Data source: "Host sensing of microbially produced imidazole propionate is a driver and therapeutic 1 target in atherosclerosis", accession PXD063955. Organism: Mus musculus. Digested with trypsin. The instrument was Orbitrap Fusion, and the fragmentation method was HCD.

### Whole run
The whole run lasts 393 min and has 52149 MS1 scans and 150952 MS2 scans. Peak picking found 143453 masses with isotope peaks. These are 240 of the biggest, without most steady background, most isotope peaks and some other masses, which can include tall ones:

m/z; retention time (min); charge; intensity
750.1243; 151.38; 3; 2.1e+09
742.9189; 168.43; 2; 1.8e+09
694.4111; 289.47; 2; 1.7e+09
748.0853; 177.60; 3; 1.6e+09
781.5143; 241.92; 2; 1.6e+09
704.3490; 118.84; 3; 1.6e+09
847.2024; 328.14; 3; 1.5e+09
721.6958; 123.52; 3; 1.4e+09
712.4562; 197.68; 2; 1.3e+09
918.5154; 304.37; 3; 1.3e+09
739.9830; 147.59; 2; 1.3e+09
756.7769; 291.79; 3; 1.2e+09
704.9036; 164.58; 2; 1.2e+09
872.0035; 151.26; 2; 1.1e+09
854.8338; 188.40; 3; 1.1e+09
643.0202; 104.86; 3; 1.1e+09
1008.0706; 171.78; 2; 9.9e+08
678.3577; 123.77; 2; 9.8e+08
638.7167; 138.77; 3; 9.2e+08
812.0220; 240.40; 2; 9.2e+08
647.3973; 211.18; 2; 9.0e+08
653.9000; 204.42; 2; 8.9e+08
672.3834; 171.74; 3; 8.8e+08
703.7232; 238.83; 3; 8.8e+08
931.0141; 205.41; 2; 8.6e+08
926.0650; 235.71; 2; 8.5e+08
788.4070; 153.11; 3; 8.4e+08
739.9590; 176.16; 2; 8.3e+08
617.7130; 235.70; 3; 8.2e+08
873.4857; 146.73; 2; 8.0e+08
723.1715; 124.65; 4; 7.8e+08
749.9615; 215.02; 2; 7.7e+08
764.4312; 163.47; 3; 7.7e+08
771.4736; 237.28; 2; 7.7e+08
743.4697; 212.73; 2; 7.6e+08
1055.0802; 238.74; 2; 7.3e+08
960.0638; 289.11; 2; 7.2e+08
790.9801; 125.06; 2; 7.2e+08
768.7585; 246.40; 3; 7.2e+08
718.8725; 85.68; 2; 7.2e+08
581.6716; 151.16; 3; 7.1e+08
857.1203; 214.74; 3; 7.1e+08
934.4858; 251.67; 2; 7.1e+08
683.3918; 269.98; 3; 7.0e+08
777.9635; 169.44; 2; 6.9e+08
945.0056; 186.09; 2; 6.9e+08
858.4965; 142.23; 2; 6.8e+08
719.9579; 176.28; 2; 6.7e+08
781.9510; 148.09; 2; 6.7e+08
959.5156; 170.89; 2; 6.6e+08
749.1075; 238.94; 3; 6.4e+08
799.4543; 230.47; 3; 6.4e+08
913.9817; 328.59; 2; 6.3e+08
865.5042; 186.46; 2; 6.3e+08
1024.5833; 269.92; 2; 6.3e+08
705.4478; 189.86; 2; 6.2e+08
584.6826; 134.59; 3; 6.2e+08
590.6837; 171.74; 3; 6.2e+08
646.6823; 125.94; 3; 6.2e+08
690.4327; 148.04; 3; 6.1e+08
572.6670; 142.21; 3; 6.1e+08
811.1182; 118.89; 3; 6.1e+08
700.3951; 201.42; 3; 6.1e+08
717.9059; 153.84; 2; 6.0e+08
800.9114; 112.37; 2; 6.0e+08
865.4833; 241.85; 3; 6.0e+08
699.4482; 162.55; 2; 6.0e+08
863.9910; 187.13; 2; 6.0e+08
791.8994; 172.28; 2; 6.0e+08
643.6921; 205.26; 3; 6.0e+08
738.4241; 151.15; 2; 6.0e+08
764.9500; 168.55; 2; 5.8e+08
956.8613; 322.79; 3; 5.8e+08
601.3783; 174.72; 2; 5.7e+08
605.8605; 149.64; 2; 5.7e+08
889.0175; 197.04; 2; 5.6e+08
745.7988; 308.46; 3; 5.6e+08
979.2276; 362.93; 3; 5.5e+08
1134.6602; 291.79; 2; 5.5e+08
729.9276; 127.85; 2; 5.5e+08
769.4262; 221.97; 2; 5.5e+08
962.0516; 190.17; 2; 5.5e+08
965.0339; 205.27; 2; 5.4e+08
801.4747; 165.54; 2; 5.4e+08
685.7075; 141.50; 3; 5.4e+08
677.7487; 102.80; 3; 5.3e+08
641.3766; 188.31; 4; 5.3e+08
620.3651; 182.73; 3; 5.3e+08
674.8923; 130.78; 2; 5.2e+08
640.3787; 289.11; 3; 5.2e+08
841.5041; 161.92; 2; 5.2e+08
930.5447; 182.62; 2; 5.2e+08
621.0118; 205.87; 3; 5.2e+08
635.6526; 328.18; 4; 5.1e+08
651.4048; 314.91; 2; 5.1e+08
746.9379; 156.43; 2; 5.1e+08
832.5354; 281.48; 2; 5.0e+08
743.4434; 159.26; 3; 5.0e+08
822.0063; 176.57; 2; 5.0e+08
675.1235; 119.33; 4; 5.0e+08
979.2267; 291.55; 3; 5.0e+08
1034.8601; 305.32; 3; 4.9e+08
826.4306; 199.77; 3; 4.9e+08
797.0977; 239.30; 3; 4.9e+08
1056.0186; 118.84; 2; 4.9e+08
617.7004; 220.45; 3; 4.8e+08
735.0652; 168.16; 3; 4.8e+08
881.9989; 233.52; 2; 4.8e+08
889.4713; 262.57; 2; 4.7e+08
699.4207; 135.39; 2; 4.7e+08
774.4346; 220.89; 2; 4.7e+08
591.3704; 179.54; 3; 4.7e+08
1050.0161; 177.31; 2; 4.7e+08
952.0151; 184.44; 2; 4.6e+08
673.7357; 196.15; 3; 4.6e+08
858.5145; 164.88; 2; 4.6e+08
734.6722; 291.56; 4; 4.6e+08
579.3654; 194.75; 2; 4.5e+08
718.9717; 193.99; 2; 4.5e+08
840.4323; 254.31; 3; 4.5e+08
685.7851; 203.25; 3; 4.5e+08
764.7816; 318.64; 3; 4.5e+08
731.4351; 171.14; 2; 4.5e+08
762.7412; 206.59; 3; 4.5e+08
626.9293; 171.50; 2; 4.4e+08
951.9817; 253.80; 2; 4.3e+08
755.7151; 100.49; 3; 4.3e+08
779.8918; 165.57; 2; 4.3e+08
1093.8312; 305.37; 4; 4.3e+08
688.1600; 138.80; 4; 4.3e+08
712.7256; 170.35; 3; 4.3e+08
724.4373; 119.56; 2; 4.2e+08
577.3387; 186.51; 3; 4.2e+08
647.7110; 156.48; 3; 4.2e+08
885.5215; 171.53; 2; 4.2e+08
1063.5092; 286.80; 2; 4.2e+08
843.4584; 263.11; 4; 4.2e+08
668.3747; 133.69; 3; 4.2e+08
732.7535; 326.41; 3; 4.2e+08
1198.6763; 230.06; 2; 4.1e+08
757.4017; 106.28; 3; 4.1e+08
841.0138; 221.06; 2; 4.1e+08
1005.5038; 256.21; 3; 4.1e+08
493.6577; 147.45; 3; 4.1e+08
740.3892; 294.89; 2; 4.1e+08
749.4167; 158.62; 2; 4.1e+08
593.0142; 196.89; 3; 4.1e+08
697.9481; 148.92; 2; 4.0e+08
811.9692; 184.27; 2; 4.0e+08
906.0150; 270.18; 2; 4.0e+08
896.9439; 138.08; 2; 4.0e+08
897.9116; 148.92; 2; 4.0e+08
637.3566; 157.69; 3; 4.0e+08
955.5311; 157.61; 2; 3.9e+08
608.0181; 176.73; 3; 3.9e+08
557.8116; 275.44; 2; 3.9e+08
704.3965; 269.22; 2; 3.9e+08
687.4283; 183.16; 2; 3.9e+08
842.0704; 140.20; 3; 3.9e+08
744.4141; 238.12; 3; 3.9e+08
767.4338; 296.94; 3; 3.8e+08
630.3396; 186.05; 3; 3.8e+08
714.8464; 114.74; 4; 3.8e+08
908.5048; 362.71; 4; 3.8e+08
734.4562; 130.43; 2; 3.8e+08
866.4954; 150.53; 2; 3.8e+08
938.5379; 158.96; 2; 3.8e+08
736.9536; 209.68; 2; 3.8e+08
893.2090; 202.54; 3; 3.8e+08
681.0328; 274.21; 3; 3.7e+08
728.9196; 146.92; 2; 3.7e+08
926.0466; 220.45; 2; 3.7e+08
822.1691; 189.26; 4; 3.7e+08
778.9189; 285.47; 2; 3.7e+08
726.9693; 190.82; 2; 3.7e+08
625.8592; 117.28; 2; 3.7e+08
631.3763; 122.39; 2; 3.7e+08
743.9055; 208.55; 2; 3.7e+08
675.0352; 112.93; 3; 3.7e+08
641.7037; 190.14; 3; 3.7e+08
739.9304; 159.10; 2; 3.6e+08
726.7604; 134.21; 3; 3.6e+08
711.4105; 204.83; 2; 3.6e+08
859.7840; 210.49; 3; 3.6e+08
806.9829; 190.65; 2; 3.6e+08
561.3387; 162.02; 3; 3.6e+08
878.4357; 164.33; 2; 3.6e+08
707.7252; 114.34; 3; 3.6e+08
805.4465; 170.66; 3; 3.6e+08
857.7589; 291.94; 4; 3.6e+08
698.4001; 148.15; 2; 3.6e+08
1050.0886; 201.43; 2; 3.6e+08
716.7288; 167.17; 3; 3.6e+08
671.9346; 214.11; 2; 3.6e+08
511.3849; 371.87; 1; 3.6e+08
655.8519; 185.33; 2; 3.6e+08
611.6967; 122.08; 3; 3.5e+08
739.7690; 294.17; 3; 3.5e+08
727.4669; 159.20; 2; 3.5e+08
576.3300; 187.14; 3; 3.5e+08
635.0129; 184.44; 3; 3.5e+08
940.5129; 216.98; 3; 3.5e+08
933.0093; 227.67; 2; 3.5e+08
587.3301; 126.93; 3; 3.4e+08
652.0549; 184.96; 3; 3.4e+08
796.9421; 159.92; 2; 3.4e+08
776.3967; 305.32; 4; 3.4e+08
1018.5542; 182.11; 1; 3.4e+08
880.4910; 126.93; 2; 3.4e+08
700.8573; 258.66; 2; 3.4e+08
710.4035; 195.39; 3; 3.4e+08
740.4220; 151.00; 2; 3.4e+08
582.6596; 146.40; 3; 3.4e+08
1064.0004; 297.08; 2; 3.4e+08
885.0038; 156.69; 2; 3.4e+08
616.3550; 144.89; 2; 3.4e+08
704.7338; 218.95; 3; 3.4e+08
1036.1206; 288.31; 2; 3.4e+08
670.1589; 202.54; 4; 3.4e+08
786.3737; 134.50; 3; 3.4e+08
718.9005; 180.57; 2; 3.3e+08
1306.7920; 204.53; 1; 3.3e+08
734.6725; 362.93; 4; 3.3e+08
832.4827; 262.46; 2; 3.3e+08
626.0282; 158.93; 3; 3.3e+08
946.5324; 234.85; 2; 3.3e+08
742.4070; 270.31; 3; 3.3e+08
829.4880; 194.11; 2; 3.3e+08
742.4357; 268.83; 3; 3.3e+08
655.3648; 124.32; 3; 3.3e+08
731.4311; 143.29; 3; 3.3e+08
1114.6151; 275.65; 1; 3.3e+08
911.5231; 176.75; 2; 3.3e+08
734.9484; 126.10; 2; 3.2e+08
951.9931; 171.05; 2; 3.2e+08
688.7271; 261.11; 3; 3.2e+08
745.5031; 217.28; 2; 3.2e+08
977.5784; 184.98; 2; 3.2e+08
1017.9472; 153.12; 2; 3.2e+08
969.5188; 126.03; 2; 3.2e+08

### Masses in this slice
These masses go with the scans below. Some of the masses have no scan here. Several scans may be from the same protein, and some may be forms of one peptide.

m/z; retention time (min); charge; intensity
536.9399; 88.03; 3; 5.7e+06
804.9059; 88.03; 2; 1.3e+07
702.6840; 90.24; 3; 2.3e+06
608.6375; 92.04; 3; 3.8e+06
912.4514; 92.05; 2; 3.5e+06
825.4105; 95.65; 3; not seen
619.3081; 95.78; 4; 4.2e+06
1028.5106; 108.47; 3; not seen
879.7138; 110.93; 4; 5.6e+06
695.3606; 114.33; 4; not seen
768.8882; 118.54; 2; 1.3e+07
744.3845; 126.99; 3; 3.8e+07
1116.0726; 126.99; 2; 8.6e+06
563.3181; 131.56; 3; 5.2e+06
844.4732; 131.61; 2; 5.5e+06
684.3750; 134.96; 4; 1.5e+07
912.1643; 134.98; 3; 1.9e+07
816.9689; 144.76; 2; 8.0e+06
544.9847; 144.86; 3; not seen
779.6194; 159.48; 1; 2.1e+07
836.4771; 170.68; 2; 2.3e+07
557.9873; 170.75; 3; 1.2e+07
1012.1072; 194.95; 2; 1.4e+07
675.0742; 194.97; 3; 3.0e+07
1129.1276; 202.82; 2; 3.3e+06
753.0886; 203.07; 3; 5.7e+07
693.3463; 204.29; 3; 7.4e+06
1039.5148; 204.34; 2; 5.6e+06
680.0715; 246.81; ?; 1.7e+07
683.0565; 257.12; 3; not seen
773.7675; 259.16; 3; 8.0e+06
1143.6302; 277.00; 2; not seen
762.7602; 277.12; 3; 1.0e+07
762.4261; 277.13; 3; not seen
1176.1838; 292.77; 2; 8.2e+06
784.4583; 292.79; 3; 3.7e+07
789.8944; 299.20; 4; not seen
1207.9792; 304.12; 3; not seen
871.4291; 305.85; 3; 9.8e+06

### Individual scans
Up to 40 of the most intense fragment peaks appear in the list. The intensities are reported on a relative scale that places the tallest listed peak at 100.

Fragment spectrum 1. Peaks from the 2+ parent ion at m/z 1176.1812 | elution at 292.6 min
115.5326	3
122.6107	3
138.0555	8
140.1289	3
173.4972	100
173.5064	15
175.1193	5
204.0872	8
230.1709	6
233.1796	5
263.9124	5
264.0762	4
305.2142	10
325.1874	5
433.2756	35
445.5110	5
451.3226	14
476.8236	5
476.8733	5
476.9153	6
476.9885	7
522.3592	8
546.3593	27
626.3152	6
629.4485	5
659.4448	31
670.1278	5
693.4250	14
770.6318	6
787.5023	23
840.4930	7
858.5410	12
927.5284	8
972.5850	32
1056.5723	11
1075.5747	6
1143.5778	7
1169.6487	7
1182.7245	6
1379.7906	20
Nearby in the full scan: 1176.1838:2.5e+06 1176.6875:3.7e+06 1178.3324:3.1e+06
Sequence: [TMTpro]-QLLQANPILESFGNAK[TMTpro] (firm, 99%)
From: Myosin-10 (Myh10, Q61879)
Annotation: tag ion = 305.2142; internal-NPI = 325.1874; b1 = 433.2756; y1 = 451.3226; y2 = 522.3592; b2 = 546.3593; b3 = 659.4448; y4 = 693.4250; b4 = 787.5023; y5 = 840.4930; b5 = 858.5410; y6 = 927.5284; b6 = 972.5850; y7 = 1056.5723; y8 = 1169.6487; b8 = 1182.7245; y10 = 1379.7906

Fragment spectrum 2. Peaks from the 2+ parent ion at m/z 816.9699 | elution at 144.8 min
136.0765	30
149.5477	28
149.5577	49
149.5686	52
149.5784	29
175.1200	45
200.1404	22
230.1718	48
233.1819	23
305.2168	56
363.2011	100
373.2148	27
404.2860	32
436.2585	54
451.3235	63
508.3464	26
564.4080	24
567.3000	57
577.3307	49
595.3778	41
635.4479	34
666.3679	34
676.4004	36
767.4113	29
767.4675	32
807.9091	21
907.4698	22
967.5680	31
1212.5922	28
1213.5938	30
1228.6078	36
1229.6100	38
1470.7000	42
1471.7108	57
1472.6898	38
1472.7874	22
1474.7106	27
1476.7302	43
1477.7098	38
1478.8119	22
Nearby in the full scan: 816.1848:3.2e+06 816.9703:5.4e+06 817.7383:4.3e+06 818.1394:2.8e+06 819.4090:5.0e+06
Sequence: [TMTpro]-MMVTVTASGK[TMTpro] (firm, 99%)
From: ER membrane protein complex subunit 1 (Emc1, Q8C7X2)
Annotation: tag ion = 305.2168; b1 = 436.2585; y1 = 451.3235; y2 = 508.3464; b2 = 567.3000; y3 = 595.3778; b3 = 666.3679; b4 = 767.4113; y5 = 767.4675

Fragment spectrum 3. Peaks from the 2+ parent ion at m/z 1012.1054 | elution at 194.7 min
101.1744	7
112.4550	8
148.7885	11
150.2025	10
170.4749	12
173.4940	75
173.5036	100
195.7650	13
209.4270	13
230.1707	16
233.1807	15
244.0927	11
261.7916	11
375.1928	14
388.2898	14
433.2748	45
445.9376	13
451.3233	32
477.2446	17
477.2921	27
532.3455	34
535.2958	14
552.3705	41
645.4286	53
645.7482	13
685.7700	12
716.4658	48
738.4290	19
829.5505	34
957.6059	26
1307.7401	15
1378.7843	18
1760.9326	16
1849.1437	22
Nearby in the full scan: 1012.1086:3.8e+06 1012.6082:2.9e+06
Sequence: [TMTpro]-QVLALQSQLADTK[TMTpro] (firm, 99%)
From: Myosin-10 (Myh10, Q61879)
Annotation: b1 = 433.2748; y1 = 451.3233; b2 = 532.3455; y2 = 552.3705; b3 = 645.4286; b4 = 716.4658; y4 = 738.4290; b5 = 829.5505; b6 = 957.6059; y9 = 1307.7401; y10 = 1378.7843

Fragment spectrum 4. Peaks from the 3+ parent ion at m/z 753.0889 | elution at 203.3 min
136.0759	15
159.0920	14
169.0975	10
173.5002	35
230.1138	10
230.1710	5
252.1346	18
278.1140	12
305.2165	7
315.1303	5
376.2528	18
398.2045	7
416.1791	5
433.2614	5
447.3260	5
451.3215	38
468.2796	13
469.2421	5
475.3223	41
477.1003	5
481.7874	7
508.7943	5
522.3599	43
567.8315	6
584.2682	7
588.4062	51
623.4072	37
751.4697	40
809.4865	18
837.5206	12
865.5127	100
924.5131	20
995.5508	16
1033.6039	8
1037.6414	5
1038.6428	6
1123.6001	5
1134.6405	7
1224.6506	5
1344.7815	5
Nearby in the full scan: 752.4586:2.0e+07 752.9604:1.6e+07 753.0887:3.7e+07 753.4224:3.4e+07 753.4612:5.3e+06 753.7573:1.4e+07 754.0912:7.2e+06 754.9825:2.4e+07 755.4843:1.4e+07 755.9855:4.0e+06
Sequence: [TMTpro]-AVIYNPATQADWTAK[TMTpro] (firm, 99%)
From: Myosin-10 (Myh10, Q61879)
Annotation: Imm-Y = 136.0759; Imm-W = 159.0920; internal-PA = 169.0975; internal-TQ = 230.1138; internal-YN = 278.1140; tag ion = 305.2165; internal-QAD = 315.1303; b1 = 376.2528; internal-PATQ = 398.2045; internal-TQAD = 416.1791; a2 = 447.3260; y1 = 451.3215; internal-PATQA = 469.2421; b2 = 475.3223; y2 = 522.3599; internal-PATQAD = 584.2682; b3 = 588.4062; y3 = 623.4072; b4 = 751.4697; y4 = 809.4865; a5 = 837.5206; b5 = 865.5127; y5 = 924.5131; y6 = 995.5508; b7 = 1033.6039; y7 = 1123.6001; y8 = 1224.6506

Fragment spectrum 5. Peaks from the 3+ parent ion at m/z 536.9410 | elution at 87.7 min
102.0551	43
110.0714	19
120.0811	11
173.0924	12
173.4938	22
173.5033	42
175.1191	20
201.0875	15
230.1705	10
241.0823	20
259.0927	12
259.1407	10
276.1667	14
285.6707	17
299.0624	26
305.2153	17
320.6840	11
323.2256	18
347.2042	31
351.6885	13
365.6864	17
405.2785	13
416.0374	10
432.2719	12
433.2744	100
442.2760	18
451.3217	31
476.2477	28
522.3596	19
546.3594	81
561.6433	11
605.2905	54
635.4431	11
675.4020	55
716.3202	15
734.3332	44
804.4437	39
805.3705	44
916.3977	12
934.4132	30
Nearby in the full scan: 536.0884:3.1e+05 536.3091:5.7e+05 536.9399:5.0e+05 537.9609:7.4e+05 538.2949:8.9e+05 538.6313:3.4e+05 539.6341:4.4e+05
Sequence: [TMTpro]-QLEEAEEEATR (firm, 99%)
From: Myosin-10 (Myh10, Q61879)
Annotation: Imm-E = 102.0551; internal-AT = 173.0924; y1 = 175.1191; internal-EA = 201.0875; internal-EE-18 = 241.0823; internal-EE = 259.0927; y2-17 = 259.1407; y2 = 276.1667; tag ion = 305.2153; y3 = 347.2042; a1 = 405.2785; b1 = 433.2744; y4 = 476.2477; b2 = 546.3594; y5 = 605.2905; b3 = 675.4020; y6-18 = 716.3202; y6 = 734.3332; b4 = 804.4437; y7 = 805.3705; y8-18 = 916.3977; y8 = 934.4132

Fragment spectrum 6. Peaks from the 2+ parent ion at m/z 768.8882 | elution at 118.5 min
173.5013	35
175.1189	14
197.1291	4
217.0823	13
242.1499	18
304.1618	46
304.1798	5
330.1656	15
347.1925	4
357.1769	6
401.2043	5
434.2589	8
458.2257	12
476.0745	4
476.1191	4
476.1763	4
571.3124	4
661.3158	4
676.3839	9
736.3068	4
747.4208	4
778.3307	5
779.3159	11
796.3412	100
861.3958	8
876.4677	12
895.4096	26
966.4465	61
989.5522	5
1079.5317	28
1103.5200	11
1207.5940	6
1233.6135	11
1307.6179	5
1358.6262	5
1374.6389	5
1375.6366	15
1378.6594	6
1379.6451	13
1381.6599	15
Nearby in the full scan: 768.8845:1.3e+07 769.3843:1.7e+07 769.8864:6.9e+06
Sequence: [TMTpro]-ELEAELEDER (firm, 99%)
From: Myosin-10 (Myh10, Q61879)
Annotation: y1 = 175.1189; y2 = 304.1618; b1 = 434.2589; y5 = 661.3158; b3 = 676.3839; b4 = 747.4208; y7 = 861.3958; b5 = 876.4677; b6 = 989.5522; y9 = 1103.5200; b8 = 1233.6135

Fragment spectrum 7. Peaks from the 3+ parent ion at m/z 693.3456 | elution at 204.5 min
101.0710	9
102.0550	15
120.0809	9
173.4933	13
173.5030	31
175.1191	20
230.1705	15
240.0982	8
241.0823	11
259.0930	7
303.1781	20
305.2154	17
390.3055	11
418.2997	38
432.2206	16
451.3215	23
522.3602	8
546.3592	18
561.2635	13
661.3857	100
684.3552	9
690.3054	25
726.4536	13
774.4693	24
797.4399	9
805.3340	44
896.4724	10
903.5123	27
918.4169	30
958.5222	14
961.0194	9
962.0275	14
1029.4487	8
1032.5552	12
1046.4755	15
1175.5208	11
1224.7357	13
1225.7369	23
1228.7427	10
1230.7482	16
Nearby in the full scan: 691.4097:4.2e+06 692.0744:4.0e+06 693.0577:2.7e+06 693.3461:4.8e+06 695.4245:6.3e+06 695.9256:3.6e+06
Sequence: [TMTpro]-IQDLEEQLDEEEGAR (firm, 99%)
From: Myosin-10 (Myh10, Q61879)
Annotation: Imm-Q = 101.0710; Imm-E = 102.0550; y1 = 175.1191; internal-EE-18 = 241.0823; internal-EE = 259.0930; y3 = 303.1781; tag ion = 305.2154; a1 = 390.3055; b1 = 418.2997; y4 = 432.2206; b2 = 546.3592; y5 = 561.2635; b3 = 661.3857; y6 = 690.3054; b4 = 774.4693; y7 = 805.3340; b5 = 903.5123; y8 = 918.4169; y9-17 = 1029.4487; b6 = 1032.5552; y9 = 1046.4755; y10 = 1175.5208

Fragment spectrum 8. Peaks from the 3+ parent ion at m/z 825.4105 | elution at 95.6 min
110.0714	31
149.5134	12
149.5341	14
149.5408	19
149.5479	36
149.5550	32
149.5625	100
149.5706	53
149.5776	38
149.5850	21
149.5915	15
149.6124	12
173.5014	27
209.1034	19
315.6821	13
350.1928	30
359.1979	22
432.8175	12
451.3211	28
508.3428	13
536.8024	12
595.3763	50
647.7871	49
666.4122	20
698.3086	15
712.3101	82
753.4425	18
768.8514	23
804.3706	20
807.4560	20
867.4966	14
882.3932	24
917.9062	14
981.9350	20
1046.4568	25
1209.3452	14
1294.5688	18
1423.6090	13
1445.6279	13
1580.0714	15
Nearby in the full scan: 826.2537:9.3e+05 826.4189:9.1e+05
Sequence: HAEQERDELADEIANSASGK[TMTpro] (firm, 99%)
From: Myosin-10 (Myh10, Q61879)
Annotation: Imm-H = 110.0714; b2 = 209.1034; y1 = 451.3211; y2 = 508.3428; y3 = 595.3763; b11^2 = 647.7871; y4 = 666.4122; b12^2 = 712.3101; y5 = 753.4425; b13^2 = 768.8514; b14^2 = 804.3706; b11 = 1294.5688; b12 = 1423.6090

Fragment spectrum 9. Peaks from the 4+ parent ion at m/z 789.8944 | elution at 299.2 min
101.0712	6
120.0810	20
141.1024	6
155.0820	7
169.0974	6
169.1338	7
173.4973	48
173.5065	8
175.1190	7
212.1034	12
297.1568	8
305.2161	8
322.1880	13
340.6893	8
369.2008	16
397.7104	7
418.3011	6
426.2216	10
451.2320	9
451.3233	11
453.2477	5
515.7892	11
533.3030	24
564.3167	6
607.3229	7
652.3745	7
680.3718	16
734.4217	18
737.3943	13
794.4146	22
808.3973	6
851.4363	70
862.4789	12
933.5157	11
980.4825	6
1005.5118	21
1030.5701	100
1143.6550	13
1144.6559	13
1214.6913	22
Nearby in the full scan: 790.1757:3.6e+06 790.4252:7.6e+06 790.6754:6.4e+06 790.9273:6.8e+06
Sequence: [TMTpro]-IAQLEEELEEEQSNM[Oxidation]ELLNDRFR as its M+1 isotope (tentative, 50%); something else (tentative, 50%)
From: Myosin-10 (Myh10, Q61879), if the peptide is right
Annotation: Imm-Q = 101.0712; Imm-F = 120.0810; y1 = 175.1190; y4^2 = 297.1568; tag ion = 305.2161; y2 = 322.1880; b1 = 418.3011; y7 = 933.5157

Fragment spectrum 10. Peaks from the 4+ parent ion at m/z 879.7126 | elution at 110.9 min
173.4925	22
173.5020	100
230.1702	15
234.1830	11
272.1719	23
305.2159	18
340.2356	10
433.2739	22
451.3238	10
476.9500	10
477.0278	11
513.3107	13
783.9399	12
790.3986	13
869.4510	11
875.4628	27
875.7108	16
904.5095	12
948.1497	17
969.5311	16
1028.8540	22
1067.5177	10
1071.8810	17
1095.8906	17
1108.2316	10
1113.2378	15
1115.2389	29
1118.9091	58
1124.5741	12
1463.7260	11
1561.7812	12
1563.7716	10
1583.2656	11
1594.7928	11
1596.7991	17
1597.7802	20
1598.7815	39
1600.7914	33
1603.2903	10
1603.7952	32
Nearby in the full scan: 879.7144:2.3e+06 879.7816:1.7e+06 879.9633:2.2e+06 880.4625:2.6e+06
Sequence: [TMTpro]-QLEEEK[TMTpro]NSLQEQQEEEEEARK[TMTpro] (good, 90%)
From: Myosin-10 (Myh10, Q61879)
Annotation: tag ion = 305.2159; b1 = 433.2739; y1 = 451.3238; b8^2 = 783.9399; y10^2 = 790.3986; precursor-17^4 = 875.4628; precursor-17^4 M+1 = 875.7108; b10^2 = 904.5095; y15-17^2 = 1067.5177; y10-18 = 1561.7812

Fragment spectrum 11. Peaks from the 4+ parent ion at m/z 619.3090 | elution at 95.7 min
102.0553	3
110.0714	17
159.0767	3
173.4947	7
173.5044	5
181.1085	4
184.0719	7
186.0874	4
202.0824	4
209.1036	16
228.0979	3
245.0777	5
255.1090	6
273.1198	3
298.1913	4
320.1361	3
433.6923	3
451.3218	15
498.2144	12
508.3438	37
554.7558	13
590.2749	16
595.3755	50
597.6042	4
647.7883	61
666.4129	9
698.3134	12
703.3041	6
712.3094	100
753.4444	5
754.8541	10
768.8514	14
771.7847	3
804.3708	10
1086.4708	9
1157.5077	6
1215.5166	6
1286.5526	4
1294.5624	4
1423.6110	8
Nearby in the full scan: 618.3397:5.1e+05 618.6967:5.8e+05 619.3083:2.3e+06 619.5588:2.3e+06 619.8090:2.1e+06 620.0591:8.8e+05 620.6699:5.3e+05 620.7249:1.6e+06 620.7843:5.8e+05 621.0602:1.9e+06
Same neutral mass as scan 8, at another charge and at about the same time. The peaks in common include that scan's b12^2, b13^2, b14^2, y1, y2, y3, y4 and y5.
Sequence: HAEQERDELADEIANSASGK[TMTpro] (firm, 99%)
From: Myosin-10 (Myh10, Q61879)
Annotation: Imm-E = 102.0553; Imm-H = 110.0714; internal-SA = 159.0767; a2 = 181.1085; internal-NS-18 = 184.0719; internal-AN = 186.0874; internal-NS = 202.0824; b2 = 209.1036; internal-DE = 245.0777; internal-ANS-18 = 255.1090; internal-ANS = 273.1198; y3^2 = 298.1913; b3-18 = 320.1361; b7^2 = 433.6923; y1 = 451.3218; b8^2 = 498.2144; y2 = 508.3438; b9^2 = 554.7558; b10^2 = 590.2749; y3 = 595.3755; b11^2 = 647.7883; y4 = 666.4129; b12-18^2 = 703.3041; b12^2 = 712.3094; y5 = 753.4444; b13^2 = 768.8514; b14^2 = 804.3708; b11 = 1294.5624; b12 = 1423.6110

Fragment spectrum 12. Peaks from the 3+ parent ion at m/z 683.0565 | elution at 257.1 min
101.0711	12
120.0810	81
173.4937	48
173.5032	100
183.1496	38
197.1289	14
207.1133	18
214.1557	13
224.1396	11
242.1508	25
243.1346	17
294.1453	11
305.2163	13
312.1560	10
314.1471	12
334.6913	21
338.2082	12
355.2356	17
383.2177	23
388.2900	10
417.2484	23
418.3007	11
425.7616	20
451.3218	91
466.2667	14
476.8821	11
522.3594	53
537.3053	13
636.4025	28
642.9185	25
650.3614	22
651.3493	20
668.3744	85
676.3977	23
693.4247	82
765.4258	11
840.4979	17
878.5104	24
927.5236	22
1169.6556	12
Compared with scan 1, this peptide measures about 304.20 Da lighter. Recurring here: scan 1's y1, y2, y4, y5, y6 and y8. Shifted by that mass: that scan's b3 to 355.2356, b6 to 668.3744, b8 to 878.5104.
Sequence: QLLQANPILESFGNAK[TMTpro] (firm, 99%)
From: Myosin-10 (Myh10, Q61879)
Annotation: a1 = 101.0711; Imm-F = 120.0810; a2 = 214.1557; b2-18 = 224.1396; b2 = 242.1508; internal-LE = 243.1346; tag ion = 305.2163; internal-QAN = 314.1471; b3-17 = 338.2082; b3 = 355.2356; y1 = 451.3218; b4-17 = 466.2667; y2 = 522.3594; b5-17 = 537.3053; y3 = 636.4025; b6-18 = 650.3614; b6-17 = 651.3493; b6 = 668.3744; y4-17 = 676.3977; y4 = 693.4247; b7 = 765.4258; y5 = 840.4979; b8 = 878.5104; y6 = 927.5236; y8 = 1169.6556

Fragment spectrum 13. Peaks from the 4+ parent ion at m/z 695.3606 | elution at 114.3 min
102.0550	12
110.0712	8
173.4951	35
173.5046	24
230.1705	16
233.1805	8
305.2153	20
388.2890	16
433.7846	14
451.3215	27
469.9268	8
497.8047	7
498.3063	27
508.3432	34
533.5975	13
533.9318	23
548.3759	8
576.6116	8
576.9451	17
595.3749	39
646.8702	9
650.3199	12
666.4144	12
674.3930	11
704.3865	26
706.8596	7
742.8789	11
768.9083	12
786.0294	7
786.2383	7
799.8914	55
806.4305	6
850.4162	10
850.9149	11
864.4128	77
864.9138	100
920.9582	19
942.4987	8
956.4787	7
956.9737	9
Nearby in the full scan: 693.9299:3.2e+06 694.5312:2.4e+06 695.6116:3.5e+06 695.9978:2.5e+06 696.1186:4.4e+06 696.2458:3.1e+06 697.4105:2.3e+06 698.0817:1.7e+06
Compared with scan 8, this peptide measures about 304.20 Da heavier. The peaks in common include that scan's y1, y2, y3 and y4. Shifted by that mass, divided by the ion's charge: scan 8's b11^2 to 799.8914, b12^2 to 864.4128, b13^2 to 920.9582, b14^2 to 956.4787.
Sequence: [TMTpro]-HAEQERDELADEIANSASGK[TMTpro] (firm, 99%)
From: Myosin-10 (Myh10, Q61879)
Annotation: Imm-E = 102.0550; Imm-H = 110.0712; tag ion = 305.2153; y1 = 451.3215; y2 = 508.3432; b11^3 = 533.5975; b11^3 M+1 = 533.9318; b12^3 = 576.6116; y3 = 595.3749; b8^2 = 650.3199; y4 = 666.4144; b9^2 = 706.8596; b11^2 = 799.8914; b12^2 = 864.4128; b12^2 M+1 = 864.9138; b13^2 = 920.9582; b14^2 = 956.4787; b14^2 M+1 = 956.9737

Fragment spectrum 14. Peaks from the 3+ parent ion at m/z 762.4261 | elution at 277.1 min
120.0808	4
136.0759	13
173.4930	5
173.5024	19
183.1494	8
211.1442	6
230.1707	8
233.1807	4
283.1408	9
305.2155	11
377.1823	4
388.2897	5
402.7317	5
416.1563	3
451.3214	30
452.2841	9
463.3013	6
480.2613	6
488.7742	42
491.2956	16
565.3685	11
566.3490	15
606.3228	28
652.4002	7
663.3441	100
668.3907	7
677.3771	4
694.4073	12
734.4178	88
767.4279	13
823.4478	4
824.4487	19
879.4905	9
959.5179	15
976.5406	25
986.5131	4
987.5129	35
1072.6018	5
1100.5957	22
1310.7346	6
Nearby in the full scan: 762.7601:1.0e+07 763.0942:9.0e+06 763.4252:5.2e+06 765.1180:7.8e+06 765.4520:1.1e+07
Sequence: [TMTpro]-FLSNGYIPIPGQQDK[TMTpro] (good, 90%)
From: Myosin-10 (Myh10, Q61879)
Annotation: Imm-F = 120.0808; Imm-Y = 136.0759; internal-PGQ = 283.1408; tag ion = 305.2155; y4-18^2 = 402.7317; y1 = 451.3214; b1 = 452.2841; y6-17^2 = 480.2613; y6^2 = 488.7742; b2 = 565.3685; y2 = 566.3490; b3 = 652.4002; y3-17 = 677.3771; y3 = 694.4073; y5 = 879.4905; y6-17 = 959.5179; y6 = 976.5406; y7-17 = 1072.6018

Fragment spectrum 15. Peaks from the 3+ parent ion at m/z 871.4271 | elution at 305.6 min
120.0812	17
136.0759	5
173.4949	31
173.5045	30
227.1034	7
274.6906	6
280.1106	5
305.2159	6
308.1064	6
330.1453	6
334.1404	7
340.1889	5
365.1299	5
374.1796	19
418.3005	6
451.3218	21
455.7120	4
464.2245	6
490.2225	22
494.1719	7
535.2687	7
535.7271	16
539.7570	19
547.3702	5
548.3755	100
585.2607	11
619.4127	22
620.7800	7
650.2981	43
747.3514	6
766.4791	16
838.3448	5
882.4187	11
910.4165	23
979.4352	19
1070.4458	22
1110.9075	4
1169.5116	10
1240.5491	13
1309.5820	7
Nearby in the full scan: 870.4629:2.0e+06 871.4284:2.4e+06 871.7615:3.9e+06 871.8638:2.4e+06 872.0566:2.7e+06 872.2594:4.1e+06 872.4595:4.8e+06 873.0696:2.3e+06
Sequence: [TMTpro]-DDDPYC[Carbamidomethyl]VAC[Carbamidomethyl]FGELFAPK[TMTpro] (firm, 99%)
From: Four and a half LIM domains protein 3 (Fhl3, Q9R059)
Annotation: Imm-F = 120.0812; Imm-Y = 136.0759; y2^2 = 274.6906; internal-C[Carbamidomethyl]F-28 = 280.1106; tag ion = 305.2159; internal-C[Carbamidomethyl]F = 308.1064; internal-FGE = 334.1404; internal-C[Carbamidomethyl]FG = 365.1299; y1 = 451.3218; internal-C[Carbamidomethyl]FGE = 494.1719; b2 = 535.2687; y2 = 548.3755; y3 = 619.4127; b3 = 650.2981; b4 = 747.3514; y4 = 766.4791; a5 = 882.4187; b5 = 910.4165; b6 = 1070.4458; b7 = 1169.5116; b8 = 1240.5491

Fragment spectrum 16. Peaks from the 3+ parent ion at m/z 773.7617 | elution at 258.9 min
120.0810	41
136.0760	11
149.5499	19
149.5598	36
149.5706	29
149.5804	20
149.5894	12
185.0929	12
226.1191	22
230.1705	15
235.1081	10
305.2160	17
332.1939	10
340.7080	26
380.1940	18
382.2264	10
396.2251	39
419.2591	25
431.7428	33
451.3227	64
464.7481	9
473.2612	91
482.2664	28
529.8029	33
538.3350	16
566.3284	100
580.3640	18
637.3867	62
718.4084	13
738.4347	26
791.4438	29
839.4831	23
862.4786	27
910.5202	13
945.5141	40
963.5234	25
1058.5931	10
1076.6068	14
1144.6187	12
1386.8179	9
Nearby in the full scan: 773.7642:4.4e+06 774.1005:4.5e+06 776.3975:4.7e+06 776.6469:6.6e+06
Sequence: [TMTpro]-NFPQATLVSFATTGEK[TMTpro] (good, 90%)
From: ER membrane protein complex subunit 1 (Emc1, Q8C7X2)
Annotation: Imm-F = 120.0810; internal-PQ = 226.1191; internal-SF = 235.1081; tag ion = 305.2160; b1 = 419.2591; y1 = 451.3227; a2 = 538.3350; b2 = 566.3284; y2 = 580.3640; y3 = 637.3867; y4 = 738.4347; b4 = 791.4438; y5 = 839.4831; b5 = 862.4786; y6 = 910.5202; b6-18 = 945.5141; b6 = 963.5234; b7-18 = 1058.5931; b7 = 1076.6068; y8 = 1144.6187

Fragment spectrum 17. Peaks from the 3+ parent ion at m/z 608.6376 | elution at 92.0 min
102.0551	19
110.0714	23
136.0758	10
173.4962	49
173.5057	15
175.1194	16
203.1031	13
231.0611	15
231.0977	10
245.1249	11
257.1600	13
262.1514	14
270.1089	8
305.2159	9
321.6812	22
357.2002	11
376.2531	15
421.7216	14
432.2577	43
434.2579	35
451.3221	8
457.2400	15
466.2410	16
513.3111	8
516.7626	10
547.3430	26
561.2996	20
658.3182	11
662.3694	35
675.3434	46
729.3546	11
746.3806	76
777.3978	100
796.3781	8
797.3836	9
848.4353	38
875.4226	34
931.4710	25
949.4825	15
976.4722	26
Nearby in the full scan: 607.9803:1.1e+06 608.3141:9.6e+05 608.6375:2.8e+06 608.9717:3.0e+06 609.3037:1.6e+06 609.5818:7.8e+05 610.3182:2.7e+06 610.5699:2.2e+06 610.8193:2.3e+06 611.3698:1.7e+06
Sequence: [TMTpro]-ELDDATEANEGLSR (firm, 99%)
From: Myosin-10 (Myh10, Q61879)
Annotation: Imm-E = 102.0551; y1 = 175.1194; internal-TE-28 = 203.1031; internal-DD = 231.0611; internal-TE = 231.0977; y2-17 = 245.1249; y2 = 262.1514; tag ion = 305.2159; y4 = 432.2577; b1 = 434.2579; b2 = 547.3430; y5 = 561.2996; y6-17 = 658.3182; b3 = 662.3694; y6 = 675.3434; y7-17 = 729.3546; y7 = 746.3806; b4 = 777.3978; b5 = 848.4353; y8 = 875.4226; b6-18 = 931.4710; b6 = 949.4825; y9 = 976.4722

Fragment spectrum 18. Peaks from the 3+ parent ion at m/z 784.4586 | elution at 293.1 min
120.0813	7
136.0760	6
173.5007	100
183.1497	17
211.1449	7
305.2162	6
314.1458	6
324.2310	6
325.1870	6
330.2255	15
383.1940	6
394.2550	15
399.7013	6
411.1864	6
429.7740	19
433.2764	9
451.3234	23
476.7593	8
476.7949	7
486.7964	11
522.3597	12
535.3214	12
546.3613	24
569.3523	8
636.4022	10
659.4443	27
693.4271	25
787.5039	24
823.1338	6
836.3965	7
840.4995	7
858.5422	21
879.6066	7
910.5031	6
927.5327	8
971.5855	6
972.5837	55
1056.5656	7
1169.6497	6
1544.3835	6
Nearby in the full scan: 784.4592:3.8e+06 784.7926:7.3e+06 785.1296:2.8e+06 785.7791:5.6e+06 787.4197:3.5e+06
The same neutral mass as scan 1, in a different charge state. Recurring here: scan 1's b6, y1, y2, y4, y5, y6, y7 and y8.
Sequence: [TMTpro]-QLLQANPILESFGNAK[TMTpro] (firm, 99%)
From: Myosin-10 (Myh10, Q61879)
Annotation: Imm-F = 120.0813; internal-PI-28 = 183.1497; internal-PI = 211.1449; tag ion = 305.2162; internal-QAN = 314.1458; internal-PIL = 324.2310; internal-NPI = 325.1870; b1 = 433.2764; y1 = 451.3234; y2 = 522.3597; b2 = 546.3613; y3 = 636.4022; b3 = 659.4443; y4 = 693.4271; b4 = 787.5039; y5 = 840.4995; b5 = 858.5422; y6-17 = 910.5031; y6 = 927.5327; b6 = 972.5837; y7 = 1056.5656; y8 = 1169.6497

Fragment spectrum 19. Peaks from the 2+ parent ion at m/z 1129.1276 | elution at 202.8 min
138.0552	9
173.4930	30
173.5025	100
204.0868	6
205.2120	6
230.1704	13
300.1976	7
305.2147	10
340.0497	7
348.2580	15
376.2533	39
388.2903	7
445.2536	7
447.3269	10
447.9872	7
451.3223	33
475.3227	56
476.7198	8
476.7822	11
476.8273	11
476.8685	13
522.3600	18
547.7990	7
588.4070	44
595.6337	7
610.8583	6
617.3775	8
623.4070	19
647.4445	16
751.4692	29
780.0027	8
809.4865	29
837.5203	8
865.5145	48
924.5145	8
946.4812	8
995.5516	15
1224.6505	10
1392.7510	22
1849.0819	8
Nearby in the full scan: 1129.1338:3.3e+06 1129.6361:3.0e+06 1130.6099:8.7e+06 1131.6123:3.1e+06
Same neutral mass as scan 4, in a different charge state and at about the same time. Shared peaks include scan 4's b5, y1, y2, y3, y4, y5, y6 and y8.
Sequence: [TMTpro]-AVIYNPATQADWTAK[TMTpro] (firm, 99%)
From: Myosin-10 (Myh10, Q61879)
Annotation: tag ion = 305.2147; a1 = 348.2580; b1 = 376.2533; a2 = 447.3269; y1 = 451.3223; b2 = 475.3227; y2 = 522.3600; b3 = 588.4070; y3 = 623.4070; b4 = 751.4692; y4 = 809.4865; a5 = 837.5203; b5 = 865.5145; y5 = 924.5145; y6 = 995.5516; y8 = 1224.6505; y10 = 1392.7510

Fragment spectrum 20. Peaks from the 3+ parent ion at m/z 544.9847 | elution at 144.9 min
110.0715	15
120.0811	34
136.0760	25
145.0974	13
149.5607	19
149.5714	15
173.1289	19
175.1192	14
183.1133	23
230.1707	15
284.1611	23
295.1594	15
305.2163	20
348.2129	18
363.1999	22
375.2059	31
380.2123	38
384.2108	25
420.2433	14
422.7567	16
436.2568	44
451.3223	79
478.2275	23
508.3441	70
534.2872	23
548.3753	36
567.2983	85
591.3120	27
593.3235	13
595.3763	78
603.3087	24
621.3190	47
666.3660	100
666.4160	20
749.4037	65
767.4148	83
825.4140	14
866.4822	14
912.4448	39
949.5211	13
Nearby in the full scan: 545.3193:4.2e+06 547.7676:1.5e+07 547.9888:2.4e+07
The same neutral mass as scan 2, in a different charge state and at about the same time. Recurring here: scan 2's b1, b2, b3, b4, y1, y2 and y3.
Sequence: [TMTpro]-MMVTVTASGK[TMTpro] (firm, 99%)
From: ER membrane protein complex subunit 1 (Emc1, Q8C7X2)
Annotation: tag ion = 305.2163; b1 = 436.2568; y1 = 451.3223; y2 = 508.3441; b2 = 567.2983; y3 = 595.3763; b3 = 666.3660; y4 = 666.4160; b4-18 = 749.4037; b4 = 767.4148; b5 = 866.4822; b6-18 = 949.5211

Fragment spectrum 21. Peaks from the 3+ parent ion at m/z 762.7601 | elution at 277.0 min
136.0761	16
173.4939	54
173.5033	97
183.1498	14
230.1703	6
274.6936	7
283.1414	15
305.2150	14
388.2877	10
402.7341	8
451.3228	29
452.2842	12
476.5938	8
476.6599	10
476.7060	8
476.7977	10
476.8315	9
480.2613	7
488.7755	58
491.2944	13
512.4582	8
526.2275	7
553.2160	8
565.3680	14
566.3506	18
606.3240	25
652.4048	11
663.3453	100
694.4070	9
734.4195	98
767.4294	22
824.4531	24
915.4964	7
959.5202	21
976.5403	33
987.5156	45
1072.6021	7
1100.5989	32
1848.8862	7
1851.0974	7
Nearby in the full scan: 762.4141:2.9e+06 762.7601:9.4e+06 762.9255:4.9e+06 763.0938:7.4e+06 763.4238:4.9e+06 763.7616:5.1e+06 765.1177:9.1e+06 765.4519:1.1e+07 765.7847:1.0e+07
Against scan 14, this peptide measures about 1.00 Da heavier. Shared peaks include that scan's b1, b2, b3, y1, y2, y3, y6 and y6^2.
Sequence: [TMTpro]-FLSN[Deamidated]GYIPIPGQQDK[TMTpro] (firm, 99%)
From: Myosin-10 (Myh10, Q61879)
Annotation: Imm-Y = 136.0761; internal-PGQ = 283.1414; tag ion = 305.2150; y4-18^2 = 402.7341; y1 = 451.3228; b1 = 452.2842; y6-17^2 = 480.2613; y6^2 = 488.7755; internal-PGQQD = 526.2275; b2 = 565.3680; y2 = 566.3506; b3 = 652.4048; y3 = 694.4070; b4 = 767.4294; b5 = 824.4531; y6-17 = 959.5202; y6 = 976.5403; b6 = 987.5156; y7-17 = 1072.6021; b7 = 1100.5989

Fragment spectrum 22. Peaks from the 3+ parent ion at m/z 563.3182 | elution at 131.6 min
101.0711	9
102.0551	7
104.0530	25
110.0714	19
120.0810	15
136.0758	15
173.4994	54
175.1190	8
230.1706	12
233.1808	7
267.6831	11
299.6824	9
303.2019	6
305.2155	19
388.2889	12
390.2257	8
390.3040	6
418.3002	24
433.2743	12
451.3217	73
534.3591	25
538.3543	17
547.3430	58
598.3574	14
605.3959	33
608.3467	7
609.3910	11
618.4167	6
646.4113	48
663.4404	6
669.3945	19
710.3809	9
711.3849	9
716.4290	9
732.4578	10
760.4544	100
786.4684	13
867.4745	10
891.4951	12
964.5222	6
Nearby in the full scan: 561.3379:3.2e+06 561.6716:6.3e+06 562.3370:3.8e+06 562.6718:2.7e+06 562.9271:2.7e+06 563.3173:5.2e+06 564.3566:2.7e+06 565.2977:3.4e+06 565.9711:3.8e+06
Sequence: [TMTpro]-LEVNMQAM[Oxidation]K[TMTpro] (firm, 99%)
From: Myosin-10 (Myh10, Q61879)
Annotation: Imm-Q = 101.0711; Imm-E = 102.0551; Imm-M = 104.0530; y2-64^2 = 267.6831; y2^2 = 299.6824; tag ion = 305.2155; a1 = 390.3040; b1 = 418.3002; y1 = 451.3217; y2-64 = 534.3591; b2 = 547.3430; y2 = 598.3574; y3-64 = 605.3959; a3 = 618.4167; b3 = 646.4113; y3 = 669.3945; a4 = 732.4578; b4 = 760.4544; b5 = 891.4951

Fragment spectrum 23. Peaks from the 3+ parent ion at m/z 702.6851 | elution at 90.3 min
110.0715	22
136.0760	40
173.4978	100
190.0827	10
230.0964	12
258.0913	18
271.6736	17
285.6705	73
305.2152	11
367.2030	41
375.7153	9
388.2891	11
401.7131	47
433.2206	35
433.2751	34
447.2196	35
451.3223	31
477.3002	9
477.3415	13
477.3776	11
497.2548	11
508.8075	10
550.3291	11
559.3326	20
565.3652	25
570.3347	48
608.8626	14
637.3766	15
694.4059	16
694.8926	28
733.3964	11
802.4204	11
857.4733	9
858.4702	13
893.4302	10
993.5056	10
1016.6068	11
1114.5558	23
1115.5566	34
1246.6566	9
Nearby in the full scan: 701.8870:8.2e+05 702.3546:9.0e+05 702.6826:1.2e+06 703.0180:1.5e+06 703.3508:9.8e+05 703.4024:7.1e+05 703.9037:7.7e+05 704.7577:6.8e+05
Sequence: [TMTpro]-GAHYC[Carbamidomethyl]VPC[Carbamidomethyl]YENK[TMTpro] (firm, 99%)
From: Four and a half LIM domains protein 3 (Fhl3, Q9R059)
Annotation: Imm-H = 110.0715; Imm-Y = 136.0760; internal-PC[Carbamidomethyl]-28 = 230.0964; internal-PC[Carbamidomethyl] = 258.0913; b3^2 = 285.6705; tag ion = 305.2152; b4^2 = 367.2030; b2 = 433.2751; b5^2 = 447.2196; y1 = 451.3223; y2 = 565.3652; b3 = 570.3347; y3 = 694.4059; b4 = 733.3964; y4 = 857.4733; b5 = 893.4302; y6 = 1114.5558

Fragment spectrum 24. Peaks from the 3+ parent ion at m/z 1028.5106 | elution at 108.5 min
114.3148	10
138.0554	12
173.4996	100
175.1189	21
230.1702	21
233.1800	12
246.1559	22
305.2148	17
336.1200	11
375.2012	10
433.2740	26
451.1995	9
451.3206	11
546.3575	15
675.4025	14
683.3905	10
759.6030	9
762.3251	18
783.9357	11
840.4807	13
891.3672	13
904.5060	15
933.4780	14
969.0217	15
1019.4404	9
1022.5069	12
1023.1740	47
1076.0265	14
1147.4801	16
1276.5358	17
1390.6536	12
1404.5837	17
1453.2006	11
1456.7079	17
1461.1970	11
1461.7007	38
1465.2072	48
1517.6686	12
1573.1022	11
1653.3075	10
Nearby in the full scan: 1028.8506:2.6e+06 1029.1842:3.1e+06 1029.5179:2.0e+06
Compared with scan 10, the neutral mass is about 432.31 Da lighter. Recurring here: that scan's b1, b8^2 and b10^2.
Sequence: [TMTpro]-QLEEEK[TMTpro]NSLQEQQEEEEEAR (firm, 99%)
From: Myosin-10 (Myh10, Q61879)
Annotation: y1 = 175.1189; y2 = 246.1559; tag ion = 305.2148; y3 = 375.2012; b1 = 433.2740; b2 = 546.3575; b3 = 675.4025; b6^2 = 683.3905; y6 = 762.3251; b8^2 = 783.9357; b9^2 = 840.4807; y7 = 891.3672; b10^2 = 904.5060; b5 = 933.4780; b11^2 = 969.0217; y8 = 1019.4404; precursor-18^3 = 1022.5069; y15^2 = 1076.0265; y9 = 1147.4801; y10 = 1276.5358; y11 = 1404.5837; y12 = 1517.6686

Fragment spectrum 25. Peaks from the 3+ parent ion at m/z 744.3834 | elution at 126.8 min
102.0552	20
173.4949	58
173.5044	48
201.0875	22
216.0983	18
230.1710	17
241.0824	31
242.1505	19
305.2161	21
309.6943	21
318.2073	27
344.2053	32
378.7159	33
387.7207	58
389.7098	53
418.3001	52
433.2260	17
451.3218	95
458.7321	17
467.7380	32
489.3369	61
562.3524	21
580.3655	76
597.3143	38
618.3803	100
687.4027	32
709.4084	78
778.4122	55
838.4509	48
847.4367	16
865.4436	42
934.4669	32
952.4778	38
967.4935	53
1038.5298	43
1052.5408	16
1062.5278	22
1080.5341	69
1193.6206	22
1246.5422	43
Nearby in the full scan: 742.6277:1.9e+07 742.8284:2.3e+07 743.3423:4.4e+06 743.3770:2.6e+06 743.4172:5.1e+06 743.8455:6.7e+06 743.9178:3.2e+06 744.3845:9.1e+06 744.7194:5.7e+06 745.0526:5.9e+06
Sequence: [TMTpro]-IAEC[Carbamidomethyl]SSQLAEEEEK[TMTpro] (firm, 99%)
From: Myosin-10 (Myh10, Q61879)
Annotation: Imm-E = 102.0552; internal-AE = 201.0875; internal-SQ = 216.0983; internal-QL = 242.1505; tag ion = 305.2161; b1 = 418.3001; y1 = 451.3218; b2 = 489.3369; y2-18 = 562.3524; y2 = 580.3655; b3 = 618.3803; y3 = 709.4084; b4 = 778.4122; y4 = 838.4509; b5-18 = 847.4367; b5 = 865.4436; b6-18 = 934.4669; b6 = 952.4778; y5 = 967.4935; y6 = 1038.5298; a7 = 1052.5408; b7-18 = 1062.5278; b7 = 1080.5341; b8 = 1193.6206

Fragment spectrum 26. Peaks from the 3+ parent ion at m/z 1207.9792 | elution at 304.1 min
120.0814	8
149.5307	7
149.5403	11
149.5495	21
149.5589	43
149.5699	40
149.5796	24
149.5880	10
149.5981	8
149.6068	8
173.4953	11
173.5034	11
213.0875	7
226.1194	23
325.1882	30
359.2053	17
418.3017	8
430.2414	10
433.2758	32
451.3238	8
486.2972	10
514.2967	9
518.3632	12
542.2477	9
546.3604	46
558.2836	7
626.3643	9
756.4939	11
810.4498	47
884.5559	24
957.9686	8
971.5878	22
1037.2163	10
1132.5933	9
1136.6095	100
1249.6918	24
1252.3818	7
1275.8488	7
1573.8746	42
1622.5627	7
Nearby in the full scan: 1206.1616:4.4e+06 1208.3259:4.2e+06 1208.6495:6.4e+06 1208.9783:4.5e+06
Sequence: [TMTpro]-QIPLQSPDLEFGSGFQPQVLPTQPSPVAPSR (good, 90%)
From: ER membrane protein complex subunit 1 (Emc1, Q8C7X2)
Annotation: Imm-F = 120.0814; internal-PD = 213.0875; internal-QP = 226.1194; internal-PQV = 325.1882; y3 = 359.2053; y4 = 430.2414; b1 = 433.2758; a2 = 518.3632; b2 = 546.3604; y6 = 626.3643; b4 = 756.4939; y8 = 810.4498; b5 = 884.5559; b6 = 971.5878; y11 = 1136.6095; y12 = 1249.6918; y15 = 1573.8746

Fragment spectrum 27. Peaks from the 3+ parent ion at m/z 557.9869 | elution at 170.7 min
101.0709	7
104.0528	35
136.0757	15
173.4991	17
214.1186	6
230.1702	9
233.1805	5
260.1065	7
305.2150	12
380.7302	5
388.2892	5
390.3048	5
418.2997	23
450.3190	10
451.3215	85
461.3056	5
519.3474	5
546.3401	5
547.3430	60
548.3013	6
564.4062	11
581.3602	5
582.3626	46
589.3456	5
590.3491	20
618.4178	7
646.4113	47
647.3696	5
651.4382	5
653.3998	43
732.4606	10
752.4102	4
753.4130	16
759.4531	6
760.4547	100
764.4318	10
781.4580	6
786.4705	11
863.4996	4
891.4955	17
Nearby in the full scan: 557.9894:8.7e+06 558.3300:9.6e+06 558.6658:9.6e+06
Relative to scan 22, the neutral mass is about 15.99 Da lighter. Shared peaks include that scan's b1, b2, b3, b4, b5 and y1. Shifted by that mass: that scan's y2 to 582.3626, y3 to 653.3998.
Sequence: [TMTpro]-LEVNMQAMK[TMTpro] (firm, 99%)
From: Myosin-10 (Myh10, Q61879)
Annotation: Imm-Q = 101.0709; Imm-M = 104.0528; internal-VN = 214.1186; internal-MQ = 260.1065; tag ion = 305.2150; a1 = 390.3048; b1 = 418.2997; y1 = 451.3215; a2 = 519.3474; b2 = 547.3430; y2 = 582.3626; a3 = 618.4178; b3 = 646.4113; y3 = 653.3998; a4 = 732.4606; b4 = 760.4547; y4-17 = 764.4318; y4 = 781.4580; a5 = 863.4996; b5 = 891.4955

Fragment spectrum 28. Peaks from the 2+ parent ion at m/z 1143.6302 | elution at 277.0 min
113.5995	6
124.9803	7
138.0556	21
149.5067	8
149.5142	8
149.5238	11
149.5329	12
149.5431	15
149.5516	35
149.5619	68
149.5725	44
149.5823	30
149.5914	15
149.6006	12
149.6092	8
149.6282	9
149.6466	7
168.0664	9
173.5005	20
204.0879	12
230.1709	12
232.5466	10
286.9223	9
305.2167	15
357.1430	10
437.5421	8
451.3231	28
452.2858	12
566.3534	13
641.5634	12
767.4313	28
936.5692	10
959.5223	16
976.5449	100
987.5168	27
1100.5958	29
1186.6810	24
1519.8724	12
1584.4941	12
Same neutral mass as scan 21, in a different charge state and at about the same time. Recurring here: scan 21's b1, b4, b6, b7, y1, y2 and y6.
Sequence: [TMTpro]-FLSN[Deamidated]GYIPIPGQQDK[TMTpro] (firm, 98%)
From: Myosin-10 (Myh10, Q61879)
Annotation: tag ion = 305.2167; y1 = 451.3231; b1 = 452.2858; y2 = 566.3534; b4 = 767.4313; y6-17 = 959.5223; y6 = 976.5449; b6 = 987.5168; b7 = 1100.5958; y8 = 1186.6810

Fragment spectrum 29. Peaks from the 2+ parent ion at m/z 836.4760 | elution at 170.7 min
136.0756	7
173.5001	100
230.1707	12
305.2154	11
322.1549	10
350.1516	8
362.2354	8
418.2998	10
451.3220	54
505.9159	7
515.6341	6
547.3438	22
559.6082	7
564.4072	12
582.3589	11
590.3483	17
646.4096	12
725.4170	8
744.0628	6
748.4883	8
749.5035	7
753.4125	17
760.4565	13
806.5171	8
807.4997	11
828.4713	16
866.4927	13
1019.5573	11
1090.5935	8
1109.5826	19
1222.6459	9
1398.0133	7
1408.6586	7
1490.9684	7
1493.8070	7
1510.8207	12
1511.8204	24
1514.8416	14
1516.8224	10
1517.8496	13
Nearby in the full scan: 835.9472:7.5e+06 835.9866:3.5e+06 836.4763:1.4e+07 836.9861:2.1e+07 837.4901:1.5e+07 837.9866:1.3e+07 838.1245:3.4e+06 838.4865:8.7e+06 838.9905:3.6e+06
The same neutral mass as scan 27, in a different charge state and at about the same time. Shared peaks include scan 27's b1, b2, b3, b4, y1 and y2.
Sequence: [TMTpro]-LEVNMQAMK[TMTpro] (firm, 99%)
From: Myosin-10 (Myh10, Q61879)
Annotation: tag ion = 305.2154; b1 = 418.2998; y1 = 451.3220; b2 = 547.3438; y2 = 582.3589; b3 = 646.4096; b4 = 760.4565; b6 = 1019.5573; b7 = 1090.5935

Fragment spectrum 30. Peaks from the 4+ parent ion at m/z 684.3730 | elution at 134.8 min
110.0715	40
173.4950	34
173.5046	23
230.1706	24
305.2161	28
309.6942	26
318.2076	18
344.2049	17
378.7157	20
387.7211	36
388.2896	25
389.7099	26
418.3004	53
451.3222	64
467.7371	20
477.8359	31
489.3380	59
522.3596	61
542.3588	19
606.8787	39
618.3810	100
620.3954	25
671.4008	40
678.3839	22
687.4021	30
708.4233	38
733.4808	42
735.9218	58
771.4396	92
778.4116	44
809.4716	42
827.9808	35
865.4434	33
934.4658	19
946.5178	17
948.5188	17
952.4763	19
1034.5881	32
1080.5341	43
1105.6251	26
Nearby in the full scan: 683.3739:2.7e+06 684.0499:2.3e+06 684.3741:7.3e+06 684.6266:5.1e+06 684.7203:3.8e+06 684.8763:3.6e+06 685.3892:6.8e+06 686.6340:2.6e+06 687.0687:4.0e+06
Compared with scan 25, the neutral mass is about 503.33 Da heavier. Recurring here: that scan's b1, b2, b3, b4, b5, b6, b7 and y1.
Sequence: [TMTpro]-IAEC[Carbamidomethyl]SSQLAEEEEK[TMTpro]AK[TMTpro] (firm, 99%)
From: Myosin-10 (Myh10, Q61879)
Annotation: tag ion = 305.2161; b1 = 418.3004; y1 = 451.3222; y3^2 = 477.8359; b2 = 489.3380; y2 = 522.3596; y4^2 = 542.3588; y5^2 = 606.8787; b3 = 618.3810; y6^2 = 671.4008; y7^2 = 735.9218; y8^2 = 771.4396; b4 = 778.4116; y9^2 = 827.9808; b5 = 865.4434; b6-18 = 934.4658; b6 = 952.4763; b7 = 1080.5341

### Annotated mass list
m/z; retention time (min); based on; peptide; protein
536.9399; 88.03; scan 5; [TMTpro]-QLEEAEEEATR; Myh10
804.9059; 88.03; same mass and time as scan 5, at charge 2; [TMTpro]-QLEEAEEEATR; Myh10
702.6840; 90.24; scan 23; [TMTpro]-GAHYC[Carbamidomethyl]VPC[Carbamidomethyl]YENK[TMTpro]; Fhl3
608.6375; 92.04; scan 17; [TMTpro]-ELDDATEANEGLSR; Myh10
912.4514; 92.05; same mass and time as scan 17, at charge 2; [TMTpro]-ELDDATEANEGLSR; Myh10
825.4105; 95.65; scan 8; HAEQERDELADEIANSASGK[TMTpro]; Myh10
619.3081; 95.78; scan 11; HAEQERDELADEIANSASGK[TMTpro]; Myh10
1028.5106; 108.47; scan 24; [TMTpro]-QLEEEK[TMTpro]NSLQEQQEEEEEAR; Myh10
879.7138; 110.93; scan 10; [TMTpro]-QLEEEK[TMTpro]NSLQEQQEEEEEARK[TMTpro]; Myh10
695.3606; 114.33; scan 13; [TMTpro]-HAEQERDELADEIANSASGK[TMTpro]; Myh10
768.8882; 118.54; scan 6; [TMTpro]-ELEAELEDER; Myh10
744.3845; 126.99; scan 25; [TMTpro]-IAEC[Carbamidomethyl]SSQLAEEEEK[TMTpro]; Myh10
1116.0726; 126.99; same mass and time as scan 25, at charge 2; [TMTpro]-IAEC[Carbamidomethyl]SSQLAEEEEK[TMTpro]; Myh10
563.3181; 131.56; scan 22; [TMTpro]-LEVNMQAM[Oxidation]K[TMTpro]; Myh10
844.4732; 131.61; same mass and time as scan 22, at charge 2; [TMTpro]-LEVNMQAM[Oxidation]K[TMTpro]; Myh10
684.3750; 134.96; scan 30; [TMTpro]-IAEC[Carbamidomethyl]SSQLAEEEEK[TMTpro]AK[TMTpro]; Myh10
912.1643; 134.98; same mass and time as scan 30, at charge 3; [TMTpro]-IAEC[Carbamidomethyl]SSQLAEEEEK[TMTpro]AK[TMTpro]; Myh10
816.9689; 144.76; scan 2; [TMTpro]-MMVTVTASGK[TMTpro]; Emc1
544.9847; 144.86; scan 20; [TMTpro]-MMVTVTASGK[TMTpro]; Emc1
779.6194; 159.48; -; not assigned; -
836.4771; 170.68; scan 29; [TMTpro]-LEVNMQAMK[TMTpro]; Myh10
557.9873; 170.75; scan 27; [TMTpro]-LEVNMQAMK[TMTpro]; Myh10
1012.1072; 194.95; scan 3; [TMTpro]-QVLALQSQLADTK[TMTpro]; Myh10
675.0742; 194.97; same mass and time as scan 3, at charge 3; [TMTpro]-QVLALQSQLADTK[TMTpro]; Myh10
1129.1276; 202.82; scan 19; [TMTpro]-AVIYNPATQADWTAK[TMTpro]; Myh10
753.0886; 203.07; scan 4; [TMTpro]-AVIYNPATQADWTAK[TMTpro]; Myh10
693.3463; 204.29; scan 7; [TMTpro]-IQDLEEQLDEEEGAR; Myh10
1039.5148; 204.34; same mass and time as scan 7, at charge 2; [TMTpro]-IQDLEEQLDEEEGAR; Myh10
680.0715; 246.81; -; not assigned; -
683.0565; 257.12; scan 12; QLLQANPILESFGNAK[TMTpro]; Myh10
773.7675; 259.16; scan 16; [TMTpro]-NFPQATLVSFATTGEK[TMTpro]; Emc1
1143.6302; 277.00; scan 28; [TMTpro]-FLSN[Deamidated]GYIPIPGQQDK[TMTpro]; Myh10
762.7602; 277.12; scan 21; [TMTpro]-FLSN[Deamidated]GYIPIPGQQDK[TMTpro]; Myh10
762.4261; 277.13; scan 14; [TMTpro]-FLSNGYIPIPGQQDK[TMTpro]; Myh10
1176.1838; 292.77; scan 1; [TMTpro]-QLLQANPILESFGNAK[TMTpro]; Myh10
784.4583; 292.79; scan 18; [TMTpro]-QLLQANPILESFGNAK[TMTpro]; Myh10
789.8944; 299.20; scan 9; [TMTpro]-IAQLEEELEEEQSNM[Oxidation]ELLNDRFR as its M+1 isotope (uncertain); Myh10, if the peptide is right
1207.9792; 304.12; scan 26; [TMTpro]-QIPLQSPDLEFGSGFQPQVLPTQPSPVAPSR; Emc1
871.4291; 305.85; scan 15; [TMTpro]-DDDPYC[Carbamidomethyl]VAC[Carbamidomethyl]FGELFAPK[TMTpro]; Fhl3

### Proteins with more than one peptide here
- Scans 1, 3, 4, 5, 6, 7, 8, 10, 11, 12, 13, 14, 17, 18, 19, 21, 22, 24, 25, 27, 28, 29 and 30: 14 peptides of Myosin-10 (Myh10, Q61879). These scans cover residues 19-33, 217-232, 309-323, 952-966, 1008-1023, 1340-1360, 1365-1377, 1565-1573, 1600-1609, 1705-1724, 1885-1895 and 1906-1919 of its 1976 residues. Scan 9 may belong here too.
- Scans 2, 16, 20 and 26: 3 peptides of ER membrane protein complex subunit 1 (Emc1, Q8C7X2). These scans cover residues 259-289, 316-331 and 539-548 of its 997 residues.
- Scans 15 and 23: 2 peptides of Four and a half LIM domains protein 3 (Fhl3, Q9R059). These scans cover residues 146-157 and 204-220 of its 289 residues.